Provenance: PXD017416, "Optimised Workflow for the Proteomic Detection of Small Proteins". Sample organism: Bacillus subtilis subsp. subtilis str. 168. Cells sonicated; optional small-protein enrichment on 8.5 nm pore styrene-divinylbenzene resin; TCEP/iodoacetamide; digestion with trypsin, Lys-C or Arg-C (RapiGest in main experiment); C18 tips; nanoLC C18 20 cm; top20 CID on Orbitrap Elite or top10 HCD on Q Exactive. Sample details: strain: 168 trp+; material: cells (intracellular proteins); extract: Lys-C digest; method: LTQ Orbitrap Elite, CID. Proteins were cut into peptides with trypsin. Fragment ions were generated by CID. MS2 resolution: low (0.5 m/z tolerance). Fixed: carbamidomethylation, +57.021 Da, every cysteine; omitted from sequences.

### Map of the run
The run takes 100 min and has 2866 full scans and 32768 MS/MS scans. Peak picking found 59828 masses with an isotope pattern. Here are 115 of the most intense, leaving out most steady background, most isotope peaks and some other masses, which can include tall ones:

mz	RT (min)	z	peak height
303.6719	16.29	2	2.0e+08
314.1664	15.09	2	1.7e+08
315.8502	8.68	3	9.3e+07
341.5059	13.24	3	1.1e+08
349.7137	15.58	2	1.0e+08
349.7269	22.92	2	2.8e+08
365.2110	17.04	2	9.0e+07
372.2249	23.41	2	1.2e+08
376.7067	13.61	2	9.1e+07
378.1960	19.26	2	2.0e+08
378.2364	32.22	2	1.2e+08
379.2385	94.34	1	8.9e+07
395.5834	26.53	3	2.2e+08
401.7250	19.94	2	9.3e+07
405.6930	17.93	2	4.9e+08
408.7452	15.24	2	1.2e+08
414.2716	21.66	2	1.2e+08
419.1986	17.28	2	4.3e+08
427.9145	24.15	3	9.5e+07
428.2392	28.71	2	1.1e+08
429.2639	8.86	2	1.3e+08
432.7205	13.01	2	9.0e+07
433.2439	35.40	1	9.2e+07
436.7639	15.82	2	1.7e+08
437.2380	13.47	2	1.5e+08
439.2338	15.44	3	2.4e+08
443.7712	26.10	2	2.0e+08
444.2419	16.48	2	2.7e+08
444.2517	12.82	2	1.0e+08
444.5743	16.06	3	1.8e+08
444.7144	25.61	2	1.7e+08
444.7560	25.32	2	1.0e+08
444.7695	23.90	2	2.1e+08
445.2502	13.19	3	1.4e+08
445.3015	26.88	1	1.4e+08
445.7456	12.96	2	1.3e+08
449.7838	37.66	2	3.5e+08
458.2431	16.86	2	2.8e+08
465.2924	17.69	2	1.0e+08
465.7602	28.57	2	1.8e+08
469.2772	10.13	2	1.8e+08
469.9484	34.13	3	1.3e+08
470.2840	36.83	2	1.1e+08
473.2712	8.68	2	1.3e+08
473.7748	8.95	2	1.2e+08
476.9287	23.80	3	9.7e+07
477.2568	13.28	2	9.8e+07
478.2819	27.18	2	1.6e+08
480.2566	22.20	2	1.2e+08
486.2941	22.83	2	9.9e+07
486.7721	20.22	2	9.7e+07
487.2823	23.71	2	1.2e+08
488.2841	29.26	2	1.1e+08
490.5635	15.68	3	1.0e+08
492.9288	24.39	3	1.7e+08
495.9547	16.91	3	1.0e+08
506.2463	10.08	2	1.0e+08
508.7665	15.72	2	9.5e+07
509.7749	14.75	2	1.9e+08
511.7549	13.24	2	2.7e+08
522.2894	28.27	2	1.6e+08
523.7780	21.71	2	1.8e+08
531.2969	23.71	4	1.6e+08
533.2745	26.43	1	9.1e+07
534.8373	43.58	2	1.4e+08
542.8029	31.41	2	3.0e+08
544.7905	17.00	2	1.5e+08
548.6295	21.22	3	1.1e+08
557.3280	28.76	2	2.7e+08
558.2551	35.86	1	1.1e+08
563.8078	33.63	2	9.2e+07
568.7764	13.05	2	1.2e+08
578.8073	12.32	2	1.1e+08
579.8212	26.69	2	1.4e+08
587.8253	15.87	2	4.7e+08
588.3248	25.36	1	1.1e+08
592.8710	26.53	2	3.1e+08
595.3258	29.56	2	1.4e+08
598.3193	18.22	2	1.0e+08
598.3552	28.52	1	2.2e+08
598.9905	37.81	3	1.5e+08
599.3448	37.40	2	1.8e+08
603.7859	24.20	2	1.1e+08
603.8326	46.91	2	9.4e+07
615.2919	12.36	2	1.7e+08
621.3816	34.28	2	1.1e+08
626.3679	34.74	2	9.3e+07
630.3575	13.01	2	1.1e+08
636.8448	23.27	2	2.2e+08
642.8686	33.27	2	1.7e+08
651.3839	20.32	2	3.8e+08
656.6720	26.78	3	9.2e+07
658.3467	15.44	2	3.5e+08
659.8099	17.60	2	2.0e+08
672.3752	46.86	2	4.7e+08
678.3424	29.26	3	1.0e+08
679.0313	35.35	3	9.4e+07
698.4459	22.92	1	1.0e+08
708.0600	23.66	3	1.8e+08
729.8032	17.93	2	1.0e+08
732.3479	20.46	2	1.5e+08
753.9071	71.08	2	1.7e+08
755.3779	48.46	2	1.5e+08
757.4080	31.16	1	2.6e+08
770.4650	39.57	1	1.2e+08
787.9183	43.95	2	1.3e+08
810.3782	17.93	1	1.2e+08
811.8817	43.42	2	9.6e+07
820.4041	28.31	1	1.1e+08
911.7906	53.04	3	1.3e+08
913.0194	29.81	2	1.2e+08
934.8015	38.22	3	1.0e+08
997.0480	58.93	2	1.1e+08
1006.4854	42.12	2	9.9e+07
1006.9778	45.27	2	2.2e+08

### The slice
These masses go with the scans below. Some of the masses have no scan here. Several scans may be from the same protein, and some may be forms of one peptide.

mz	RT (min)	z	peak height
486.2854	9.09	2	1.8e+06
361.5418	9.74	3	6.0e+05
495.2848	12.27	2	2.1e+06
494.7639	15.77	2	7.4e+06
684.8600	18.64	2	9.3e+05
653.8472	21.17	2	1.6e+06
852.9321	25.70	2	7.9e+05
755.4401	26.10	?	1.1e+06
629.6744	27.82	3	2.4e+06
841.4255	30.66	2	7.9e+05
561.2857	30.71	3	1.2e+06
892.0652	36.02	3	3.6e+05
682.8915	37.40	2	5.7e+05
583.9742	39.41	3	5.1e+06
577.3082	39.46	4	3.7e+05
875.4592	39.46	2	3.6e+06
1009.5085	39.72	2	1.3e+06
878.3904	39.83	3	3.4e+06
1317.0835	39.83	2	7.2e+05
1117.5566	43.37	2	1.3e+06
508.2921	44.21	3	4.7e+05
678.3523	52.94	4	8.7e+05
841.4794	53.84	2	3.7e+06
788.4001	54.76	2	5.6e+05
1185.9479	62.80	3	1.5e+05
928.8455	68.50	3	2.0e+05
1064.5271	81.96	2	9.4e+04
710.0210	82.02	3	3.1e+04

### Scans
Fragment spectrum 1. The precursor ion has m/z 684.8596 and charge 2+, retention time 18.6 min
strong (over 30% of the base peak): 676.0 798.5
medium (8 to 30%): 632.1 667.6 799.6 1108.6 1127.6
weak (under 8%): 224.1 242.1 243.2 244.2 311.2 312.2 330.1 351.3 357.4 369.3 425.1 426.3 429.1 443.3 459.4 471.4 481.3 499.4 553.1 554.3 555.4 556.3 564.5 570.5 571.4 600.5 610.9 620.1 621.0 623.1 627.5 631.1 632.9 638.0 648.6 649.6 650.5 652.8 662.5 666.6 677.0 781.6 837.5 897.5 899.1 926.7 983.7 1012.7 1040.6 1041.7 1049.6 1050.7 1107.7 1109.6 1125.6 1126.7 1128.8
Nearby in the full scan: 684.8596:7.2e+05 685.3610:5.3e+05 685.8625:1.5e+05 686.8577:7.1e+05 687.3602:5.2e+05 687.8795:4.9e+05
Labelled peaks: y2 +PK 244.2, y4 +NI 471.4, y7 +PTE 798.5, y9 +GQ 983.7, y10 +G 1040.6, y11 +S 1127.6, y11(2+) 564.5, b5 443.3, b6 +Q 571.4, b11 1125.6, b5-NH3 426.3, b6-NH3 554.3, b11-H2O 1107.7, b11-NH3 1108.6, p-H2O(2+) 676.0, b6-NH3 iso1 555.4, y7 iso1 799.6, y10 iso1 1041.7, b11 iso1 1126.7, y11 iso1 1128.8
Putative peptide: QISGGQPTENIPK
P(correct): 99%
Protein: Uncharacterized oxidoreductase YhxD (yhxD, P40398)

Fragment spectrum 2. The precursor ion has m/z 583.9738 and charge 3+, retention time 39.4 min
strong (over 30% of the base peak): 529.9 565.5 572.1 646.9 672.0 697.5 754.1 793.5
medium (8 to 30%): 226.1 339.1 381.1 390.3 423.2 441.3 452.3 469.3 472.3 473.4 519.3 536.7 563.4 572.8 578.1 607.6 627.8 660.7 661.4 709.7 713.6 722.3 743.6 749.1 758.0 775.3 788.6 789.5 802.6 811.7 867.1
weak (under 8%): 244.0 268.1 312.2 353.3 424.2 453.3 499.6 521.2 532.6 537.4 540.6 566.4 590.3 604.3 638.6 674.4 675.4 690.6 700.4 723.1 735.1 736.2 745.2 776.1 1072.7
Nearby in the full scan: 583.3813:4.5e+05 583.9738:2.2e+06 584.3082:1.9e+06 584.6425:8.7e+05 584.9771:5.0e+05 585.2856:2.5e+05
Labelled peaks: y4 390.3, y5 +E 519.3, y6 +A 590.3, y7 +A 661.4, y8 +Q 789.5, y9(2+) +R 473.4, y10(2+) +L 529.9, y11(2+) +A 565.5, y12(2+) +Y 646.9, y13(2+) +T 697.5, y14(2+) +I 754.1, y15(2+) +D 811.7, b2 +QD 244.0, b2-H2O 226.1, b3-H2O 339.1, b4-NH3 441.3, b5-NH3 604.3, b6-H2O 674.4, b6-NH3 675.4, b8-H2O(2+) 472.3, b10-H2O(2+) 572.1, b11-H2O(2+) 607.6, b12-H2O(2+) 672.0, b13-H2O(2+) 722.3, b14-H2O(2+) 758.0, b15-H2O(2+) 793.5, b15(2+) or y15-H2O(2+) 802.6, p-H2O(3+) 578.1
Putative peptide: QDITYALRQAAETAAK
P(correct): 99%
Protein: Carbohydrate kinase PfkB domain-containing protein (SC09_contig4orf00282, A0A0D1KQN9)

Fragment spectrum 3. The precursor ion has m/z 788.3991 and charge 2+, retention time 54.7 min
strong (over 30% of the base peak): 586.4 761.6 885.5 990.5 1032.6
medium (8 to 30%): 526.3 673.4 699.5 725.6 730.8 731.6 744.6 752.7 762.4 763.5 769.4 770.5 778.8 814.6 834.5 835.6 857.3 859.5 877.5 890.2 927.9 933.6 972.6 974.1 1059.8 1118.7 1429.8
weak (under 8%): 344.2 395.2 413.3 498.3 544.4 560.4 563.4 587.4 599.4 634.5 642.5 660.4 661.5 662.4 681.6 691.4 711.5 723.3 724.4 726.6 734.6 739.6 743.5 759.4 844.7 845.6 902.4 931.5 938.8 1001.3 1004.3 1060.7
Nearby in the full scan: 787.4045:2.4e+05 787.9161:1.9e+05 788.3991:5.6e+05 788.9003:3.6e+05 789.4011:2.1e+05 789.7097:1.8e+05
Labelled peaks: y5 586.4, y6 +I 699.5, y7 +D 814.6, y8 +A 885.5, y9 +F 1032.6, b5 544.4, b6 +F 691.4, b7 +A 762.4, b8 +D 877.5, b9 +I 990.5, b13 1429.8, y6-H2O 681.6, b4-H2O 413.3, b5-H2O 526.3, b6-H2O 673.4, b8-H2O 859.5, y5 iso1 587.4
Putative peptide: SIDDLFADIPENVK
P(correct): 99%
Protein: Probable glycine dehydrogenase (decarboxylating) subunit 1 (gcvPA, P54376)

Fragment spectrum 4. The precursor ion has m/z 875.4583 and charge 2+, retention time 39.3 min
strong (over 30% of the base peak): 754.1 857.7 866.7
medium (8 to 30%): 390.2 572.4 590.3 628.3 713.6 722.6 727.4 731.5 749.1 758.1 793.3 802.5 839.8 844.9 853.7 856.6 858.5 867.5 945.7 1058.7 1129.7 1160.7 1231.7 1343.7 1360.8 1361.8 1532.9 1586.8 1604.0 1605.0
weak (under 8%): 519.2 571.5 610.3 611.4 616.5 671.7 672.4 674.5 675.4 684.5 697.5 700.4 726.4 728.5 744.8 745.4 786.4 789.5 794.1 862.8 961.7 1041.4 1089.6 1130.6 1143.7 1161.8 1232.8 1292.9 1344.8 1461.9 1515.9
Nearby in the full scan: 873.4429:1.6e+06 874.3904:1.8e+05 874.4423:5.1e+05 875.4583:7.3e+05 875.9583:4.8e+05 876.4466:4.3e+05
Same neutral mass as scan 2, in a different charge state and at about the same time. Recurring here: that scan's y4, y6, y8, y13(2+) and y14(2+).
Labelled peaks: y4 390.2, y6 +AE 590.3, y8 +QA 789.5, y9 +R 945.7, y10 +L 1058.7, y11 +A 1129.7, y12 +Y 1292.9, y13(2+) +T 697.5, y14(2+) +I 754.1, b8 961.7, b9 +Q 1089.6, b10 +A 1160.7, b11 +A 1231.7, b11(2+) 616.5, b12 +E 1360.8, b13 +T 1461.9, b13(2+) 731.5, b14 +A 1532.9, y6-H2O 572.4, b6-H2O 674.5, b10-NH3 1143.7, b12-NH3 1343.7, b14-NH3 1515.9, b15-NH3 1586.8, b15(2+) or y15-H2O(2+) 802.5, b15 or y15-H2O 1604.0, p-H2O(2+) 866.7, y11 iso1 1130.6, b10 iso1 1161.8, b11 iso1 1232.8, b12-NH3 iso1 1344.8, b12 iso1 1361.8
Putative peptide: QDITYALRQAAETAAK
P(correct): 99%
Protein: Carbohydrate kinase PfkB domain-containing protein (SC09_contig4orf00282, A0A0D1KQN9)

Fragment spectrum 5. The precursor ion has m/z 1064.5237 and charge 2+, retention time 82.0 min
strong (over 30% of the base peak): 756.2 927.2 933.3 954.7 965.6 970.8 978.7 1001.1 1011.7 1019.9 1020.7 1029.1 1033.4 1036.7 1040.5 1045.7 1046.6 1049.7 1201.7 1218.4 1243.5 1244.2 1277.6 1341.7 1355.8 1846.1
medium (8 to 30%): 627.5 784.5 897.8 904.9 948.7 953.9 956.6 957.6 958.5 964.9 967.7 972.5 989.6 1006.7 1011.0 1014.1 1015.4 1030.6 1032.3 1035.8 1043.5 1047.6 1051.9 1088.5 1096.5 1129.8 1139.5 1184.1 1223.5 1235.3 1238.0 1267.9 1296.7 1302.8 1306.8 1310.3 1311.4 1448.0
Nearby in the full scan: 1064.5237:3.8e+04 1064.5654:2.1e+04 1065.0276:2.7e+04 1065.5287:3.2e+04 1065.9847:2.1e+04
Labelled peaks: y9 927.2, y10 +I 1040.5, y11 +V 1139.5, y13 +SE 1355.8, b9 989.6, b10 +V 1088.5, b11 +I 1201.7, b12 +T 1302.8, b18 1846.1, b9-NH3 972.5, b13-H2O 1341.7
Putative peptide: DAVFNIISEVITGDNASVTY
P(correct): 85%
Protein: Iron-sulfur cluster assembly protein SufD (sufD, O32165)

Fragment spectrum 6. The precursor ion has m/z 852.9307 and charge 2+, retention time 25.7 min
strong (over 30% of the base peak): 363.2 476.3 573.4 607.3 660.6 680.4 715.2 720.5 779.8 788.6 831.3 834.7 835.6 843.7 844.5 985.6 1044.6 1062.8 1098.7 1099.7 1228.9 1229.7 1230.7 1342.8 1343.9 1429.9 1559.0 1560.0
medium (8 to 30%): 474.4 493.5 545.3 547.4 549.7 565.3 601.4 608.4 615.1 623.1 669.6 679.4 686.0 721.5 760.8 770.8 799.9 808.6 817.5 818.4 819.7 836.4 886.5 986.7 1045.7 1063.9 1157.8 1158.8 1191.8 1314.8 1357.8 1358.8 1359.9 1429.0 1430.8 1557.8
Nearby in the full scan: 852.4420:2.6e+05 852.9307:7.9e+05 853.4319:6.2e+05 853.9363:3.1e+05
Labelled peaks: y3 +SEK 363.2, y4 +L 476.3, y5 +M 607.3, y6 +L 720.5, y9 +SRV 1062.8, y10 +E 1191.8, y11(2+) +Q 660.6, y13(2+) +AE 760.8, y14(2+) +N 817.5, b8 886.5, b9 +V 985.6, b9(2+) 493.5, b10 +L 1098.7, b11 +M 1229.7, b12 +L 1342.8, b13 +S 1429.9, b14 +E 1559.0, y14-H2O(2+) 808.6, a12 1314.8, p-H2O(2+) 843.7, y5 iso1 608.4, y6 iso1 721.5, b9 iso1 986.7, y9 iso1 1063.9, b10 iso1 1099.7, b11 iso1 1230.7, b12 iso1 1343.9, b13 iso1 1430.8, b14 iso1 1560.0
Putative peptide: ANAEQESRVLMLSEK
P(correct): 99%
Protein: Iron-sulfur cluster assembly protein SufD (sufD, O32165)

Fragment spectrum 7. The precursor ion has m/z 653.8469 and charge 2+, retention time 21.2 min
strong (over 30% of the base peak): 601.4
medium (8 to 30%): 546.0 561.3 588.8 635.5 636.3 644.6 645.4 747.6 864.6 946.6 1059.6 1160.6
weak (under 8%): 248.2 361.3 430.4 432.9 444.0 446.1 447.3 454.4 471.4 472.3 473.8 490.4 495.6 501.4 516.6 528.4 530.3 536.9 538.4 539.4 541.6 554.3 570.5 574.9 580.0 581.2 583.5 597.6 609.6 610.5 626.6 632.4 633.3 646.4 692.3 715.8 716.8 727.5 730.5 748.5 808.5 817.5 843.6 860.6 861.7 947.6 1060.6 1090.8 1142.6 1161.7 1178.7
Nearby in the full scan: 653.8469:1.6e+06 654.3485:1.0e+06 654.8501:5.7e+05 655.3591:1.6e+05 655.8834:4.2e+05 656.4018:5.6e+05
Labelled peaks: y2 +TK 248.2, y3 +L 361.3, y4 +E 490.4, y6 +TR 747.6, y7 +L 860.6, y9 +TE 1090.8, y9(2+) 546.0, y10(2+) +E 610.5, b4 447.3, b7 +LTR 817.5, b8 +E 946.6, b9 +L 1059.6, b10 +T 1160.6, y4-H2O 472.3, y6-NH3 730.5, y7-NH3 843.6, y10-H2O(2+) 601.4, b10-H2O 1142.6, y6 iso1 748.5, y7 iso1 861.7, b8 iso1 947.6, b9 iso1 1060.6, b10 iso1 1161.7
Putative peptide: SETELTRELTK
P(correct): 99%
Protein: Probable glycine dehydrogenase (decarboxylating) subunit 1 (gcvPA, P54376)

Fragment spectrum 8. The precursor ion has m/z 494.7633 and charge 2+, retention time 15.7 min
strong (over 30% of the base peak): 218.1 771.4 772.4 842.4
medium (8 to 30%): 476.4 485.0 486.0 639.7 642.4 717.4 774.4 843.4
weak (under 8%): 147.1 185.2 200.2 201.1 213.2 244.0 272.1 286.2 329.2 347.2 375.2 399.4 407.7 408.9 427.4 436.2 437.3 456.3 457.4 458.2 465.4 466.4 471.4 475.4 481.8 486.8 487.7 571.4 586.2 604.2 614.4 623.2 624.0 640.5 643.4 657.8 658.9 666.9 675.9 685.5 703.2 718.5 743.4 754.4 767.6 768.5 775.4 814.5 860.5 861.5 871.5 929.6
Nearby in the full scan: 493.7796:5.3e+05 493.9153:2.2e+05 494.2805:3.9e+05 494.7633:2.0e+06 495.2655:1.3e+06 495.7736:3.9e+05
Labelled peaks: y1 +K 147.1, y2 +A 218.1, y3 +E 347.2, b2 +RE 286.2, b3 +L 399.4, b4 +G 456.3, b5 +W 642.4, b6 +E 771.4, b7 +A 842.4, y2-H2O 200.2, y3-H2O 329.2, b6-NH3 754.4, a5 614.4, a6 743.4, p-H2O(2+) 486.0, b5 iso1 643.4, b6 iso1 772.4, b7 iso1 843.4
Putative peptide: RELGWEAK
P(correct): 99%
Protein: UDP-glucose 4-epimerase (galE, P55180)

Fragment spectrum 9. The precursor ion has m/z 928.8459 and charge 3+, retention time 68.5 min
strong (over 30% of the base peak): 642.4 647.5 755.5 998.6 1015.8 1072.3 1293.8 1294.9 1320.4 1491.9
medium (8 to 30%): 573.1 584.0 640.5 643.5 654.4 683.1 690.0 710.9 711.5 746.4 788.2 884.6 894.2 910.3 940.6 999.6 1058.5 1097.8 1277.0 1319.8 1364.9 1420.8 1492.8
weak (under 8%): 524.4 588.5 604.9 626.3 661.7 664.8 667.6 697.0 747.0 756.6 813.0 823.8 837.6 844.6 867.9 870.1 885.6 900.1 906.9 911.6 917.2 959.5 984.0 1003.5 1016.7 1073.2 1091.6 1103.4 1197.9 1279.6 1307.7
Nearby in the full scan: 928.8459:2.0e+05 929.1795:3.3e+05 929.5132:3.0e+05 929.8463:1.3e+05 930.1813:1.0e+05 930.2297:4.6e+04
Labelled peaks: y6 642.4, y7 +L 755.5, y8 +E 884.6, y9 +N 998.6, y10 +V 1097.8, y12 +PV 1293.8, y12(2+) 647.5, y13 +A 1364.9, y13(2+) 683.1, y15(2+) +FL 813.0, b8 940.6, b11 +YGF 1307.7, b11(2+) 654.4, b12 +L 1420.8, b12(2+) 710.9, b13 +A 1491.9, b13(2+) 746.4, b15(2+) +PV 844.6, b16(2+) +V 894.2, b18(2+) +NE 1015.8, b19(2+) +L 1072.3, y6 iso1 643.5, y7 iso1 756.6, y8 iso1 885.6, y9 iso1 999.6, y12 iso1 1294.9, b13 iso1 1492.8
Putative peptide: EEAERLVIYGFLAPVVNELPIEGVK
P(correct): 99%
Protein: Iron-sulfur cluster assembly protein SufD (sufD, O32165)

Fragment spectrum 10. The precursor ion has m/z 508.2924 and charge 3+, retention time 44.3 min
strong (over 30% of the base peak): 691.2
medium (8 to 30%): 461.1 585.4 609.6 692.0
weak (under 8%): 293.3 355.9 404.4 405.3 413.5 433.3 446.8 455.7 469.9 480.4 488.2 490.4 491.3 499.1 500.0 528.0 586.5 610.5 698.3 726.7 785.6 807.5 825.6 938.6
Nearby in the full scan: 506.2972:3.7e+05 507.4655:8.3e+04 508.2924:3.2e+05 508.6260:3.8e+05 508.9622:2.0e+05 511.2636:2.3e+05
Labelled peaks: y5 585.4, y5(2+) 293.3, y7 +SI 785.6, y10(2+) +YRI 609.6, y11(2+) +Y 691.2, y12(2+) +A 726.7, b7(2+) 413.5, b8 +I 938.6, b8(2+) 469.9, b7-H2O 807.5, b7-H2O(2+) 404.4, y11(3+) or b8-H2O(2+) 461.1, y5 iso1 586.5
Putative peptide: AAYYRISIPDLIK
P(correct): 99%
Protein: General stress protein A (gspA, P25148)

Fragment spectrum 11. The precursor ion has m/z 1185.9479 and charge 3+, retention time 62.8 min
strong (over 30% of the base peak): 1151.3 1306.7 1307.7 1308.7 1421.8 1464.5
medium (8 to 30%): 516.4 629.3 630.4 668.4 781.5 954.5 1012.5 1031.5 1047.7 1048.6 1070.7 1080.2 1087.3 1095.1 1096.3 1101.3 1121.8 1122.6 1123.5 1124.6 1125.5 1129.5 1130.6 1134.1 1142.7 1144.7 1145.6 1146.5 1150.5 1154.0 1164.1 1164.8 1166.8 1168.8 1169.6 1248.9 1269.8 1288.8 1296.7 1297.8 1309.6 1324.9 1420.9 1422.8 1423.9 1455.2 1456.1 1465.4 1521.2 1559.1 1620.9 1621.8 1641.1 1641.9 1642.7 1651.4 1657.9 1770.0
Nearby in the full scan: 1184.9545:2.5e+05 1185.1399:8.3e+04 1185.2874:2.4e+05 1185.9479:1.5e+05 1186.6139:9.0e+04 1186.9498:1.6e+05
Labelled peaks: y6 668.4, y7 +L 781.5, y10 +PML 1122.6, y12 +PS 1306.7, y13 +N(deam) 1421.8, y20(2+) 1080.2, y21(2+) +T 1130.6, y28(2+) 1464.5, b5 516.4, b6 +L 629.3, b11 1070.7, b13 +II 1296.7, b6 iso1 630.4, b13 iso1 1297.8, y13 iso1 1422.8
Putative peptide: AALPYLPEGASIITTTSVEGYN(deam)PSPMLLDYAATK
P(correct): 80%
Other possibilities: AALPYLPEGASIITTTSVEGYNPSPMLLDYAATK as its M+1 isotope [10%]
Protein: Uncharacterized oxidoreductase YhxD (yhxD, P40398)

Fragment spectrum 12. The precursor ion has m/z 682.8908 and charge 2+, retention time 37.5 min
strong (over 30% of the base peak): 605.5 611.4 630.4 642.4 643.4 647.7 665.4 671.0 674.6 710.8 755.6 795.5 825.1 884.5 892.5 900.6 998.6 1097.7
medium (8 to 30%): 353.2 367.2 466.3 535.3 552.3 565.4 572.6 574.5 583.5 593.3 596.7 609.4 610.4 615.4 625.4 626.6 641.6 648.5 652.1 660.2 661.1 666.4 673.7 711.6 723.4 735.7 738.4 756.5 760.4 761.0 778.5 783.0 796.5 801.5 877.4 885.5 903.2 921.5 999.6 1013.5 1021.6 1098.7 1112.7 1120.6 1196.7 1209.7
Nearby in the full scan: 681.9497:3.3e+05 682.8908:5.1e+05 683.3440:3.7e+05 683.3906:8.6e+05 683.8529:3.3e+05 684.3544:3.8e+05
Compared with scan 9, this peptide measures about 1419.75 Da lighter. Shared peaks include scan 9's y6, y7, y8, y9, y10 and y12(2+).
Labelled peaks: y6 642.4, y7 +L 755.6, y8 +E 884.5, y9 +N 998.6, y10 +V 1097.7, y11 +V 1196.7, y12(2+) +P 647.7, b4 367.2, b6 +NE 610.4, b7 +L 723.4, y6-NH3 625.4, b6-NH3 593.3, y6 iso1 643.4, y7 iso1 756.5, y8 iso1 885.5, y9 iso1 999.6, y10 iso1 1098.7
Putative peptide: APVVNELPIEGVK
P(correct): 99%
Protein: Iron-sulfur cluster assembly protein SufD (sufD, O32165)

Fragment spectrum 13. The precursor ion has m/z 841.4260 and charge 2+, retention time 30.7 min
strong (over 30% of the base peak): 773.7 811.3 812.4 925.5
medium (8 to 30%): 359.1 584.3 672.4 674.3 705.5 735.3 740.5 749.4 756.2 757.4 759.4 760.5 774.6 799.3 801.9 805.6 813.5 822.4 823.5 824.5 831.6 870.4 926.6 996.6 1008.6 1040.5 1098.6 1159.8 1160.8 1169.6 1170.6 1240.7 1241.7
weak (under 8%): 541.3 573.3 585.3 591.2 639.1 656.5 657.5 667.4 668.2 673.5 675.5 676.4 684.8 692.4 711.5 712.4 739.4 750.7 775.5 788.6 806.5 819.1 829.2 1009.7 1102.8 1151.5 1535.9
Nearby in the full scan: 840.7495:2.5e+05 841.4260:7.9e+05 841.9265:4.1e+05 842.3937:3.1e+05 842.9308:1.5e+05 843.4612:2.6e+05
Labelled peaks: y3 +PDK 359.1, y5 +PK 584.3, y7 +PM 812.4, y8 +L 925.5, y9 +D 1040.5, y10 +E 1169.6, y11 +A 1240.7, y12(2+) +Q 684.8, y13(2+) +E 749.4, b7 757.4, b8 +L 870.4, b10 +PM 1098.6, y10-H2O 1151.5, y13-H2O(2+) 740.5, b7-H2O 739.4, y7 iso1 813.5, y8 iso1 926.6, y10 iso1 1170.6, y11 iso1 1241.7
Putative peptide: ALEQAEDLPMPKPDK
P(correct): 99%
Protein: Iron-sulfur cluster assembly protein SufD (sufD, O32165)

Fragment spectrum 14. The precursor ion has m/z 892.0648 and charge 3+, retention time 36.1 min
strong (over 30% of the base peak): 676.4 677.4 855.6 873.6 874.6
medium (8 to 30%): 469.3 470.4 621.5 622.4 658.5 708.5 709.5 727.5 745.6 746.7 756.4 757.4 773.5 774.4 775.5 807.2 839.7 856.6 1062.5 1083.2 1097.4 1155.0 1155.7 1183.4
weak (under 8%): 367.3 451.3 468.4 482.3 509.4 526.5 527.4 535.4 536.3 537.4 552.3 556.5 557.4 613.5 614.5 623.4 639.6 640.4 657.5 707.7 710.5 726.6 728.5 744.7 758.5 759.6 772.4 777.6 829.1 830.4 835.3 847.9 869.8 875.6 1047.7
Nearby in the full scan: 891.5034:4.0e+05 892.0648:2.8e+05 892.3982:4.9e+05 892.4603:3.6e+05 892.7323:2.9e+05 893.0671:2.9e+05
Labelled peaks: nothing assigned
Putative peptide: unidentified

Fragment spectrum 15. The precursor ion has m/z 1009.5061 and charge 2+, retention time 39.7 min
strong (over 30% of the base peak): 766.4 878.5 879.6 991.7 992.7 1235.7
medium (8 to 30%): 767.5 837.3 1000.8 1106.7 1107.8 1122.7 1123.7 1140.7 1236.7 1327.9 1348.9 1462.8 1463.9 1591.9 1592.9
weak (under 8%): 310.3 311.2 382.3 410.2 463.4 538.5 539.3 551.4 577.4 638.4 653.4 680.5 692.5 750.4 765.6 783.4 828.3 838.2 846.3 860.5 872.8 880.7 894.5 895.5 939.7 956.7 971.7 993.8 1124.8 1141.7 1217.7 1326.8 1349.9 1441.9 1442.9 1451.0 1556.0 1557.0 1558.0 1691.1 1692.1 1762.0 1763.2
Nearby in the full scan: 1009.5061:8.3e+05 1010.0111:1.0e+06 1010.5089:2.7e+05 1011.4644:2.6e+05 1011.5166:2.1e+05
Labelled peaks: y4 551.4, y5 +E 680.5, y7 +PT 878.5, y8 +L 991.7, y9 +D 1106.7, y10 +E 1235.7, y11 +I 1348.9, y12 +N 1462.8, y13 +E 1591.9, y15 +AV 1762.0, b7 783.4, b10 +EDL 1140.7, y7-H2O 860.5, y10-H2O 1217.7, y14-H2O(2+) 837.3, b3-NH3 311.2, b4-NH3 410.2, b5-H2O 538.5, b5-NH3 539.3, b6-NH3 653.4, b7-H2O 765.6, b7-NH3 766.4, b8-H2O 894.5, b8-NH3 895.5, b10-H2O 1122.7, b10-NH3 1123.7, p-H2O(2+) 1000.8, b7-NH3 iso1 767.5, y7 iso1 879.6, y8 iso1 992.7, y9 iso1 1107.8, b10-NH3 iso1 1124.8, b10 iso1 1141.7, y10 iso1 1236.7, y11 iso1 1349.9, y12 iso1 1463.9, y13 iso1 1592.9, y15 iso1 1763.2
Putative peptide: QQAVENIEDLPTEQIYK
P(correct): 99%
Protein: Uncharacterized oxidoreductase YhxD (yhxD, P40398)

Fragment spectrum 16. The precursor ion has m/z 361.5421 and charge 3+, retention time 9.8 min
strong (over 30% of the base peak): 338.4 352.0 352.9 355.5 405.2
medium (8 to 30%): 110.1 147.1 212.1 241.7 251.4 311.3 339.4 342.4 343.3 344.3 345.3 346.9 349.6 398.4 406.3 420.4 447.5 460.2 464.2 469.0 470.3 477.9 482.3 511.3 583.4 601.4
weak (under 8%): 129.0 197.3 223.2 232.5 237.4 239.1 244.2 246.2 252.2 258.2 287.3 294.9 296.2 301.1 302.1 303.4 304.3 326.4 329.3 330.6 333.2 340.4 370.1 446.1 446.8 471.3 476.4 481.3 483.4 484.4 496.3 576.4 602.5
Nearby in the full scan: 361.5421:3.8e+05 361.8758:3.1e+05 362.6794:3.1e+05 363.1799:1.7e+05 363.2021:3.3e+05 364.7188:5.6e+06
Labelled peaks: y1 +K 147.1, y2 +P 244.2, y3 +T 345.3, y4 +H 482.3, y4(2+) 241.7, b2 +RT 258.2, b3 +F 405.2, b5 +PV 601.4, b7(2+) +HT 420.4, b8(2+) +P 469.0, b5-H2O 583.4, p-H2O(3+) 355.5, H immonium 110.1, b3 iso1 406.3, y4 iso1 483.4, b5 iso1 602.5
Putative peptide: RTFPVHTPK
P(correct): 99%
Protein: Large ribosomal subunit protein bL19 (rplS, O31742)

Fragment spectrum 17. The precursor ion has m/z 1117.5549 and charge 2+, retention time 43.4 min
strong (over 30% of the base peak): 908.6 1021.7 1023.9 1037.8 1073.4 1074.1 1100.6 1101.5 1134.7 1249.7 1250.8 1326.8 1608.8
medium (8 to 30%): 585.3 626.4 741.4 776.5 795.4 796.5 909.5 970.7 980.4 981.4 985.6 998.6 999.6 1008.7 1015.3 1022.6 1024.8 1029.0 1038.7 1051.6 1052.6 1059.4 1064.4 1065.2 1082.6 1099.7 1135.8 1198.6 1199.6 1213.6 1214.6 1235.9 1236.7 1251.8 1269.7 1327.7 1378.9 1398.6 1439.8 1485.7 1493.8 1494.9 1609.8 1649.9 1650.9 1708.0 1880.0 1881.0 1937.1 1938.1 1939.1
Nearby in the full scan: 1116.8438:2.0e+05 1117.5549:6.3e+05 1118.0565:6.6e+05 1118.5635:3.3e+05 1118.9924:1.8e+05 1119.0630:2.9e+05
Labelled peaks: y7 626.4, y8 +D 741.4, y10 +ED 985.6, y11 +D 1100.6, y12 +I 1213.6, y13 +L 1326.8, y14 +L 1439.8, y16 +PI 1649.9, b6 585.3, b8 +PI 795.4, b9 +L 908.6, b10 +L 1021.7, b11 +I 1134.7, b12 +D 1249.7, b13 +E 1378.9, b14 +D 1493.8, b15 +D 1608.8, b16 +V 1708.0, b18 +TA 1880.0, b19 +G 1937.1, b20(2+) +H 1037.8, b21(2+) or y21-H2O(2+) 1073.4, b8 iso1 796.5, b9 iso1 909.5, b10 iso1 1022.6, y11 iso1 1101.5, b11 iso1 1135.8, y12 iso1 1214.6, b12 iso1 1250.8, y13 iso1 1327.7, b14 iso1 1494.9, b15 iso1 1609.8, b19 iso1 1938.1
Putative peptide: ARGDANPILLIDEDDVTAGHAA
P(correct): 99%
Protein: Iron-sulfur cluster assembly protein SufD (sufD, O32165)

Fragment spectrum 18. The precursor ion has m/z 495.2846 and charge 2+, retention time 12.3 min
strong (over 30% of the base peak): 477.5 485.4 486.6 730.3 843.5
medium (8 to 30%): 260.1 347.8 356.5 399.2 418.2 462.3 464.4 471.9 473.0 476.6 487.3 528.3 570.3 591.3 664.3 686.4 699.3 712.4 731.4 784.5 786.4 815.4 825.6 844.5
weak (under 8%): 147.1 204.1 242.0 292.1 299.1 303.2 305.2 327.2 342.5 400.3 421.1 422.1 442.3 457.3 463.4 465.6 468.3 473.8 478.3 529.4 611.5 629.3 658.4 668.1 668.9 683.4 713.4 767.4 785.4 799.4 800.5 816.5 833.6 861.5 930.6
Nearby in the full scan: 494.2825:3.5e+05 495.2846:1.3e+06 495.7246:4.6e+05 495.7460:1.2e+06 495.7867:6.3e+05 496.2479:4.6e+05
Labelled peaks: y1 +K 147.1, y2 +L 260.1, y4 +TT 462.3, y5 +E 591.3, b3 +RLE 399.2, b4 +E 528.3, b5 +T 629.3, b6 +T 730.3, b7 +L 843.5, b6-H2O 712.4, y7-H2O or a7 815.4, p-H2O(2+) 486.6, p-NH3(2+) 487.3, y4 iso1 463.4, b4 iso1 529.4, b6 iso1 731.4, b7 iso1 844.5
Putative peptide: RLEETTLK
P(correct): 98%
Protein: General stress protein A (gspA, P25148)

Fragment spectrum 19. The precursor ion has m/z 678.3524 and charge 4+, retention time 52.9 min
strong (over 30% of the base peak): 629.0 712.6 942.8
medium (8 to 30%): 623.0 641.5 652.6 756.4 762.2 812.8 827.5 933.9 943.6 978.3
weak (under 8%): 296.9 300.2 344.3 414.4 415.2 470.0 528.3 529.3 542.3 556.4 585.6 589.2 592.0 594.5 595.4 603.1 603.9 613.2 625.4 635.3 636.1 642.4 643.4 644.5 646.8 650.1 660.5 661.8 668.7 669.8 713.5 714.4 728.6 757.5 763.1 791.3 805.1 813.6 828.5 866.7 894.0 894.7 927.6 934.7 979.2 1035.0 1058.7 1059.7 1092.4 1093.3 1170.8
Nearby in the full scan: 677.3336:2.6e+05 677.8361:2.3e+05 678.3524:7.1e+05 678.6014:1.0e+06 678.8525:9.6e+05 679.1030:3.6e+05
Labelled peaks: y10(2+) 592.0, y11(2+) +V 641.5, y13(2+) +AA 712.6, y14(2+) +V 762.2, y15(2+) +T 812.8, y16(2+) +Y 894.0, y17(2+) +P 942.8, y17(3+) 629.0, y18(2+) +A 978.3, y18(3+) 652.6, b2 +LW 300.2, b3 +D 415.2, b5 +LD 643.4, b6 +I 756.4, b7 +A 827.5, b5-H2O 625.4, y17-H2O(2+) or y17-NH3(2+) 933.9, b5 iso1 644.5, b6 iso1 757.5, b7 iso1 828.5
Putative peptide: LWDLDIAPYTVAAVEDAGQHERLK
P(correct): 99%
Protein: General stress protein A (gspA, P25148)

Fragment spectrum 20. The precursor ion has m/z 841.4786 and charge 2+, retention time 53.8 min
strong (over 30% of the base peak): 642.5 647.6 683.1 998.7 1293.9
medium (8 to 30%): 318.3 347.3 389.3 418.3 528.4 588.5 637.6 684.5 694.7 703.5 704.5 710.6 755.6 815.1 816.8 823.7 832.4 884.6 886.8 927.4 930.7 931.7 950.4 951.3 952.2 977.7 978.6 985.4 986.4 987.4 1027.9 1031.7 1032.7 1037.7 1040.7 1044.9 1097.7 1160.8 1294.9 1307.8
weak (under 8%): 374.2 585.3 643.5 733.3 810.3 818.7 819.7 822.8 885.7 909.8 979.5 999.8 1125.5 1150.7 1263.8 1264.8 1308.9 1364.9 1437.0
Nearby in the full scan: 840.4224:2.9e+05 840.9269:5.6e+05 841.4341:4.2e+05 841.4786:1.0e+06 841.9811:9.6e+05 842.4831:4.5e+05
Compared with scan 12, this peptide measures about 317.18 Da heavier. Shared peaks include that scan's y6, y7, y8, y9, y10 and y12(2+). Shifted by that mass: that scan's b4 to 684.5 (b7 here), b7 to 1040.7 (b10 here).
Labelled peaks: y6 642.5, y7 +L 755.6, y8 +E 884.6, y9 +N 998.7, y10 +V 1097.7, y12 +PV 1293.9, y12(2+) 647.6, y13 +A 1364.9, y13(2+) 683.1, b3 +GFL 318.3, b4 +A 389.3, b6 +PV 585.3, b7 +V 684.5, b10 +NEL 1040.7, b14 1437.0, y5-NH3 528.4, y6 iso1 643.5, y9 iso1 999.8, y12 iso1 1294.9
Putative peptide: GFLAPVVNELPIEGVK
P(correct): 99%
Protein: Iron-sulfur cluster assembly protein SufD (sufD, O32165)

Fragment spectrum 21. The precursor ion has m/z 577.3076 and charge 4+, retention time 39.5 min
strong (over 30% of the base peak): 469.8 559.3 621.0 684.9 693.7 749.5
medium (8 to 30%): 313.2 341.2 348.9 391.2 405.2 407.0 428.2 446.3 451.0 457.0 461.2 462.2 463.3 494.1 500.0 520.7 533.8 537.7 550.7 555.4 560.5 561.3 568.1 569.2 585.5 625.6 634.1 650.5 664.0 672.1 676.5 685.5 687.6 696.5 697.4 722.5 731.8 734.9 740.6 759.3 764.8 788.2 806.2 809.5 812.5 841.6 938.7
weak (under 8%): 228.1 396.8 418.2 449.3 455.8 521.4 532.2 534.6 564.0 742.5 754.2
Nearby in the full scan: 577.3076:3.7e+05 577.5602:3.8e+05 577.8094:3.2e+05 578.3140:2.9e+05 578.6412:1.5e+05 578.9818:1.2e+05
Relative to scan 13, this peptide measures about 624.36 Da heavier. Recurring here: that scan's y7, y12(2+) and y13(2+).
Labelled peaks: y7 812.5, y10(2+) +EDL 585.5, y11(2+) +A 621.0, y12(2+) +Q 684.9, y13(2+) +E 749.5, y14(2+) +L 806.2, y15(2+) +A 841.6, y18(3+) +RLQ 693.7, b2 +NL 228.1, b5(2+) +RLQ 313.2, b6 +A 696.5, b6(2+) 348.9, b7 +L 809.5, b7(2+) 405.2, b8 +E 938.7, b8(2+) 469.8, b11(2+) +QAE 634.1, y3-H2O 341.2, b6 iso1 697.4
Putative peptide: NLRLQALEQAEDLPMPKPDK
P(correct): 99%
Protein: Iron-sulfur cluster assembly protein SufD (sufD, O32165)

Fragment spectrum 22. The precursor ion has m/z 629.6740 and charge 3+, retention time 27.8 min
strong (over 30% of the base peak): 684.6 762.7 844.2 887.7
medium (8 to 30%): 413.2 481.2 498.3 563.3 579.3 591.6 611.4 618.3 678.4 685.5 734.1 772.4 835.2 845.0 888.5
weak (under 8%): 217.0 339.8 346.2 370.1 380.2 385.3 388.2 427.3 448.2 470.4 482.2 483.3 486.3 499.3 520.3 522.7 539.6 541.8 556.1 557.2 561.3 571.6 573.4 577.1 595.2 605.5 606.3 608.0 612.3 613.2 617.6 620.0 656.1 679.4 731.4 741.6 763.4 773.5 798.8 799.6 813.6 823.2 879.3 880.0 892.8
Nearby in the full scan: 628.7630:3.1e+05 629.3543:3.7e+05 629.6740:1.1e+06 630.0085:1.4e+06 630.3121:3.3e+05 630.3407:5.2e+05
Labelled peaks: y6 678.4, y7(2+) +F 413.2, y9(2+) +RT 541.8, y12(2+) +GVE 684.6, y13(2+) +V 734.1, y14(2+) +G 762.7, y15(2+) +Y 844.2, y16(2+) +S 887.7, b5 520.3, b9(2+) 481.2, y15-H2O(2+) 835.2, b3-H2O 346.2, y5-H2O or y15(3+) 563.3, y6 iso1 679.4
Putative peptide: ISYGVGVERTFPVHTPK
P(correct): 99%
Protein: Large ribosomal subunit protein bL19 (rplS, O31742)

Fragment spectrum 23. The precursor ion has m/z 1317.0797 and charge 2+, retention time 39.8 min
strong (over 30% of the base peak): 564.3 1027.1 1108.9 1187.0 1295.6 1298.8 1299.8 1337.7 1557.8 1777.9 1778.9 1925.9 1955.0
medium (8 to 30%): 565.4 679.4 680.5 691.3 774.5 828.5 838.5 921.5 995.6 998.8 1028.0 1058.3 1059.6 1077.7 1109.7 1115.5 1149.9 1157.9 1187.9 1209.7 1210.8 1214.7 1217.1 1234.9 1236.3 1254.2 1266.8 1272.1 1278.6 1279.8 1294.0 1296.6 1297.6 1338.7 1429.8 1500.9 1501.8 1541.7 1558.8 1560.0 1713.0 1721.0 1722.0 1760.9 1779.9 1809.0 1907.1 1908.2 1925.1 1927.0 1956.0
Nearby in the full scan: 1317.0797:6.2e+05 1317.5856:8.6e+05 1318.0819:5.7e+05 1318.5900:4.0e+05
Labelled peaks: y6 564.3, y7 +D 679.4, y9 +LE 921.5, y10 +R 1077.7, y12 +PY 1337.7, y13 +Y 1500.9, y14 +G 1557.8, y15 +Y 1721.0, y16 +G 1777.9, y17 +F 1925.1, y18(2+) +A 998.8, y19(2+) +G 1027.1, y20(2+) +Y 1108.9, y22(2+) +GV 1187.0, y23(2+) +C 1266.8, b17 1955.0, y16-NH3 1760.9, b8-H2O 838.5, b11-H2O 1115.5, b12-H2O 1278.6, b16-NH3 1809.0, a8 828.5, y10-H2O or b10-NH3 1059.6, y6 iso1 565.4, b12-H2O iso1 1279.8, y12 iso1 1338.7, y13 iso1 1501.8, y14 iso1 1558.8, y16 iso1 1778.9, b17 iso1 1956.0
Putative peptide: TCGVYGAFGYGYPYRLEDGGSSEK
P(correct): 99%
Protein: Carbohydrate kinase PfkB domain-containing protein (SC09_contig4orf00282, A0A0D1KQN9)

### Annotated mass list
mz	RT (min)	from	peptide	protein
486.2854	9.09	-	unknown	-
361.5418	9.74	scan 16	RTFPVHTPK	rplS
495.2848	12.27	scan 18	RLEETTLK	gspA
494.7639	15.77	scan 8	RELGWEAK	galE
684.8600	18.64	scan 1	QISGGQPTENIPK	yhxD
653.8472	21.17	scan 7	SETELTRELTK	gcvPA
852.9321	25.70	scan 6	ANAEQESRVLMLSEK	sufD
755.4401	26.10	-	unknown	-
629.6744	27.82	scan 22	ISYGVGVERTFPVHTPK	rplS
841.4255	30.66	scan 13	ALEQAEDLPMPKPDK	sufD
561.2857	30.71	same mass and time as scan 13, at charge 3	ALEQAEDLPMPKPDK	sufD
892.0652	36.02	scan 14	unknown	-
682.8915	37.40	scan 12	APVVNELPIEGVK	sufD
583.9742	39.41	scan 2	QDITYALRQAAETAAK	Carbohydrate kinase PfkB domain-containing protein (A0A0D1KQN9)
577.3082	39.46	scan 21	NLRLQALEQAEDLPMPKPDK	sufD
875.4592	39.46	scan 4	QDITYALRQAAETAAK	Carbohydrate kinase PfkB domain-containing protein (A0A0D1KQN9)
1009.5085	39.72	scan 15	QQAVENIEDLPTEQIYK	yhxD
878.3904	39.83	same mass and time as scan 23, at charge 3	TCGVYGAFGYGYPYRLEDGGSSEK	Carbohydrate kinase PfkB domain-containing protein (A0A0D1KQN9)
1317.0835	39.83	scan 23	TCGVYGAFGYGYPYRLEDGGSSEK	Carbohydrate kinase PfkB domain-containing protein (A0A0D1KQN9)
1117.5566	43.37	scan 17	ARGDANPILLIDEDDVTAGHAA	sufD
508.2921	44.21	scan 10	AAYYRISIPDLIK	gspA
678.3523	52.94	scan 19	LWDLDIAPYTVAAVEDAGQHERLK	gspA
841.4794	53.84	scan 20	GFLAPVVNELPIEGVK	sufD
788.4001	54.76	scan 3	SIDDLFADIPENVK	gcvPA
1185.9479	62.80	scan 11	AALPYLPEGASIITTTSVEGYN(deam)PSPMLLDYAATK (uncertain)	yhxD
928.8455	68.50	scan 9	EEAERLVIYGFLAPVVNELPIEGVK	sufD
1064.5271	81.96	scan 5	DAVFNIISEVITGDNASVTY	sufD
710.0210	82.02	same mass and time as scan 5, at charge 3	DAVFNIISEVITGDNASVTY	sufD

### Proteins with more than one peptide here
- Scans 1, 11 and 15: 3 peptides of Uncharacterized oxidoreductase YhxD (yhxD, P40398). These scans cover residues 141-157, 172-205 and 239-251 of its 299 residues.
- Scans 2, 4 and 23: 2 peptides of Carbohydrate kinase PfkB domain-containing protein (SC09_contig4orf00282, A0A0D1KQN9). These scans cover residues 335-374 of its 378 residues.
- Scans 3 and 7: 2 peptides of Probable glycine dehydrogenase (decarboxylating) subunit 1 (gcvPA, P54376). These scans cover residues 24-37 and 49-59 of its 448 residues.
- Scans 5, 6, 9, 12, 13, 17, 20 and 21: 8 peptides of Iron-sulfur cluster assembly protein SufD (sufD, O32165). These scans cover residues 29-48, 213-232, 344-380 and 401-425 of its 437 residues.
- Scans 10, 18 and 19: 3 peptides of General stress protein A (gspA, P25148). These scans cover residues 54-61, 88-100 and 123-146 of its 286 residues.
- Scans 16 and 22: 2 peptides of Large ribosomal subunit protein bL19 (rplS, O31742). These scans cover residues 64-80 of its 115 residues.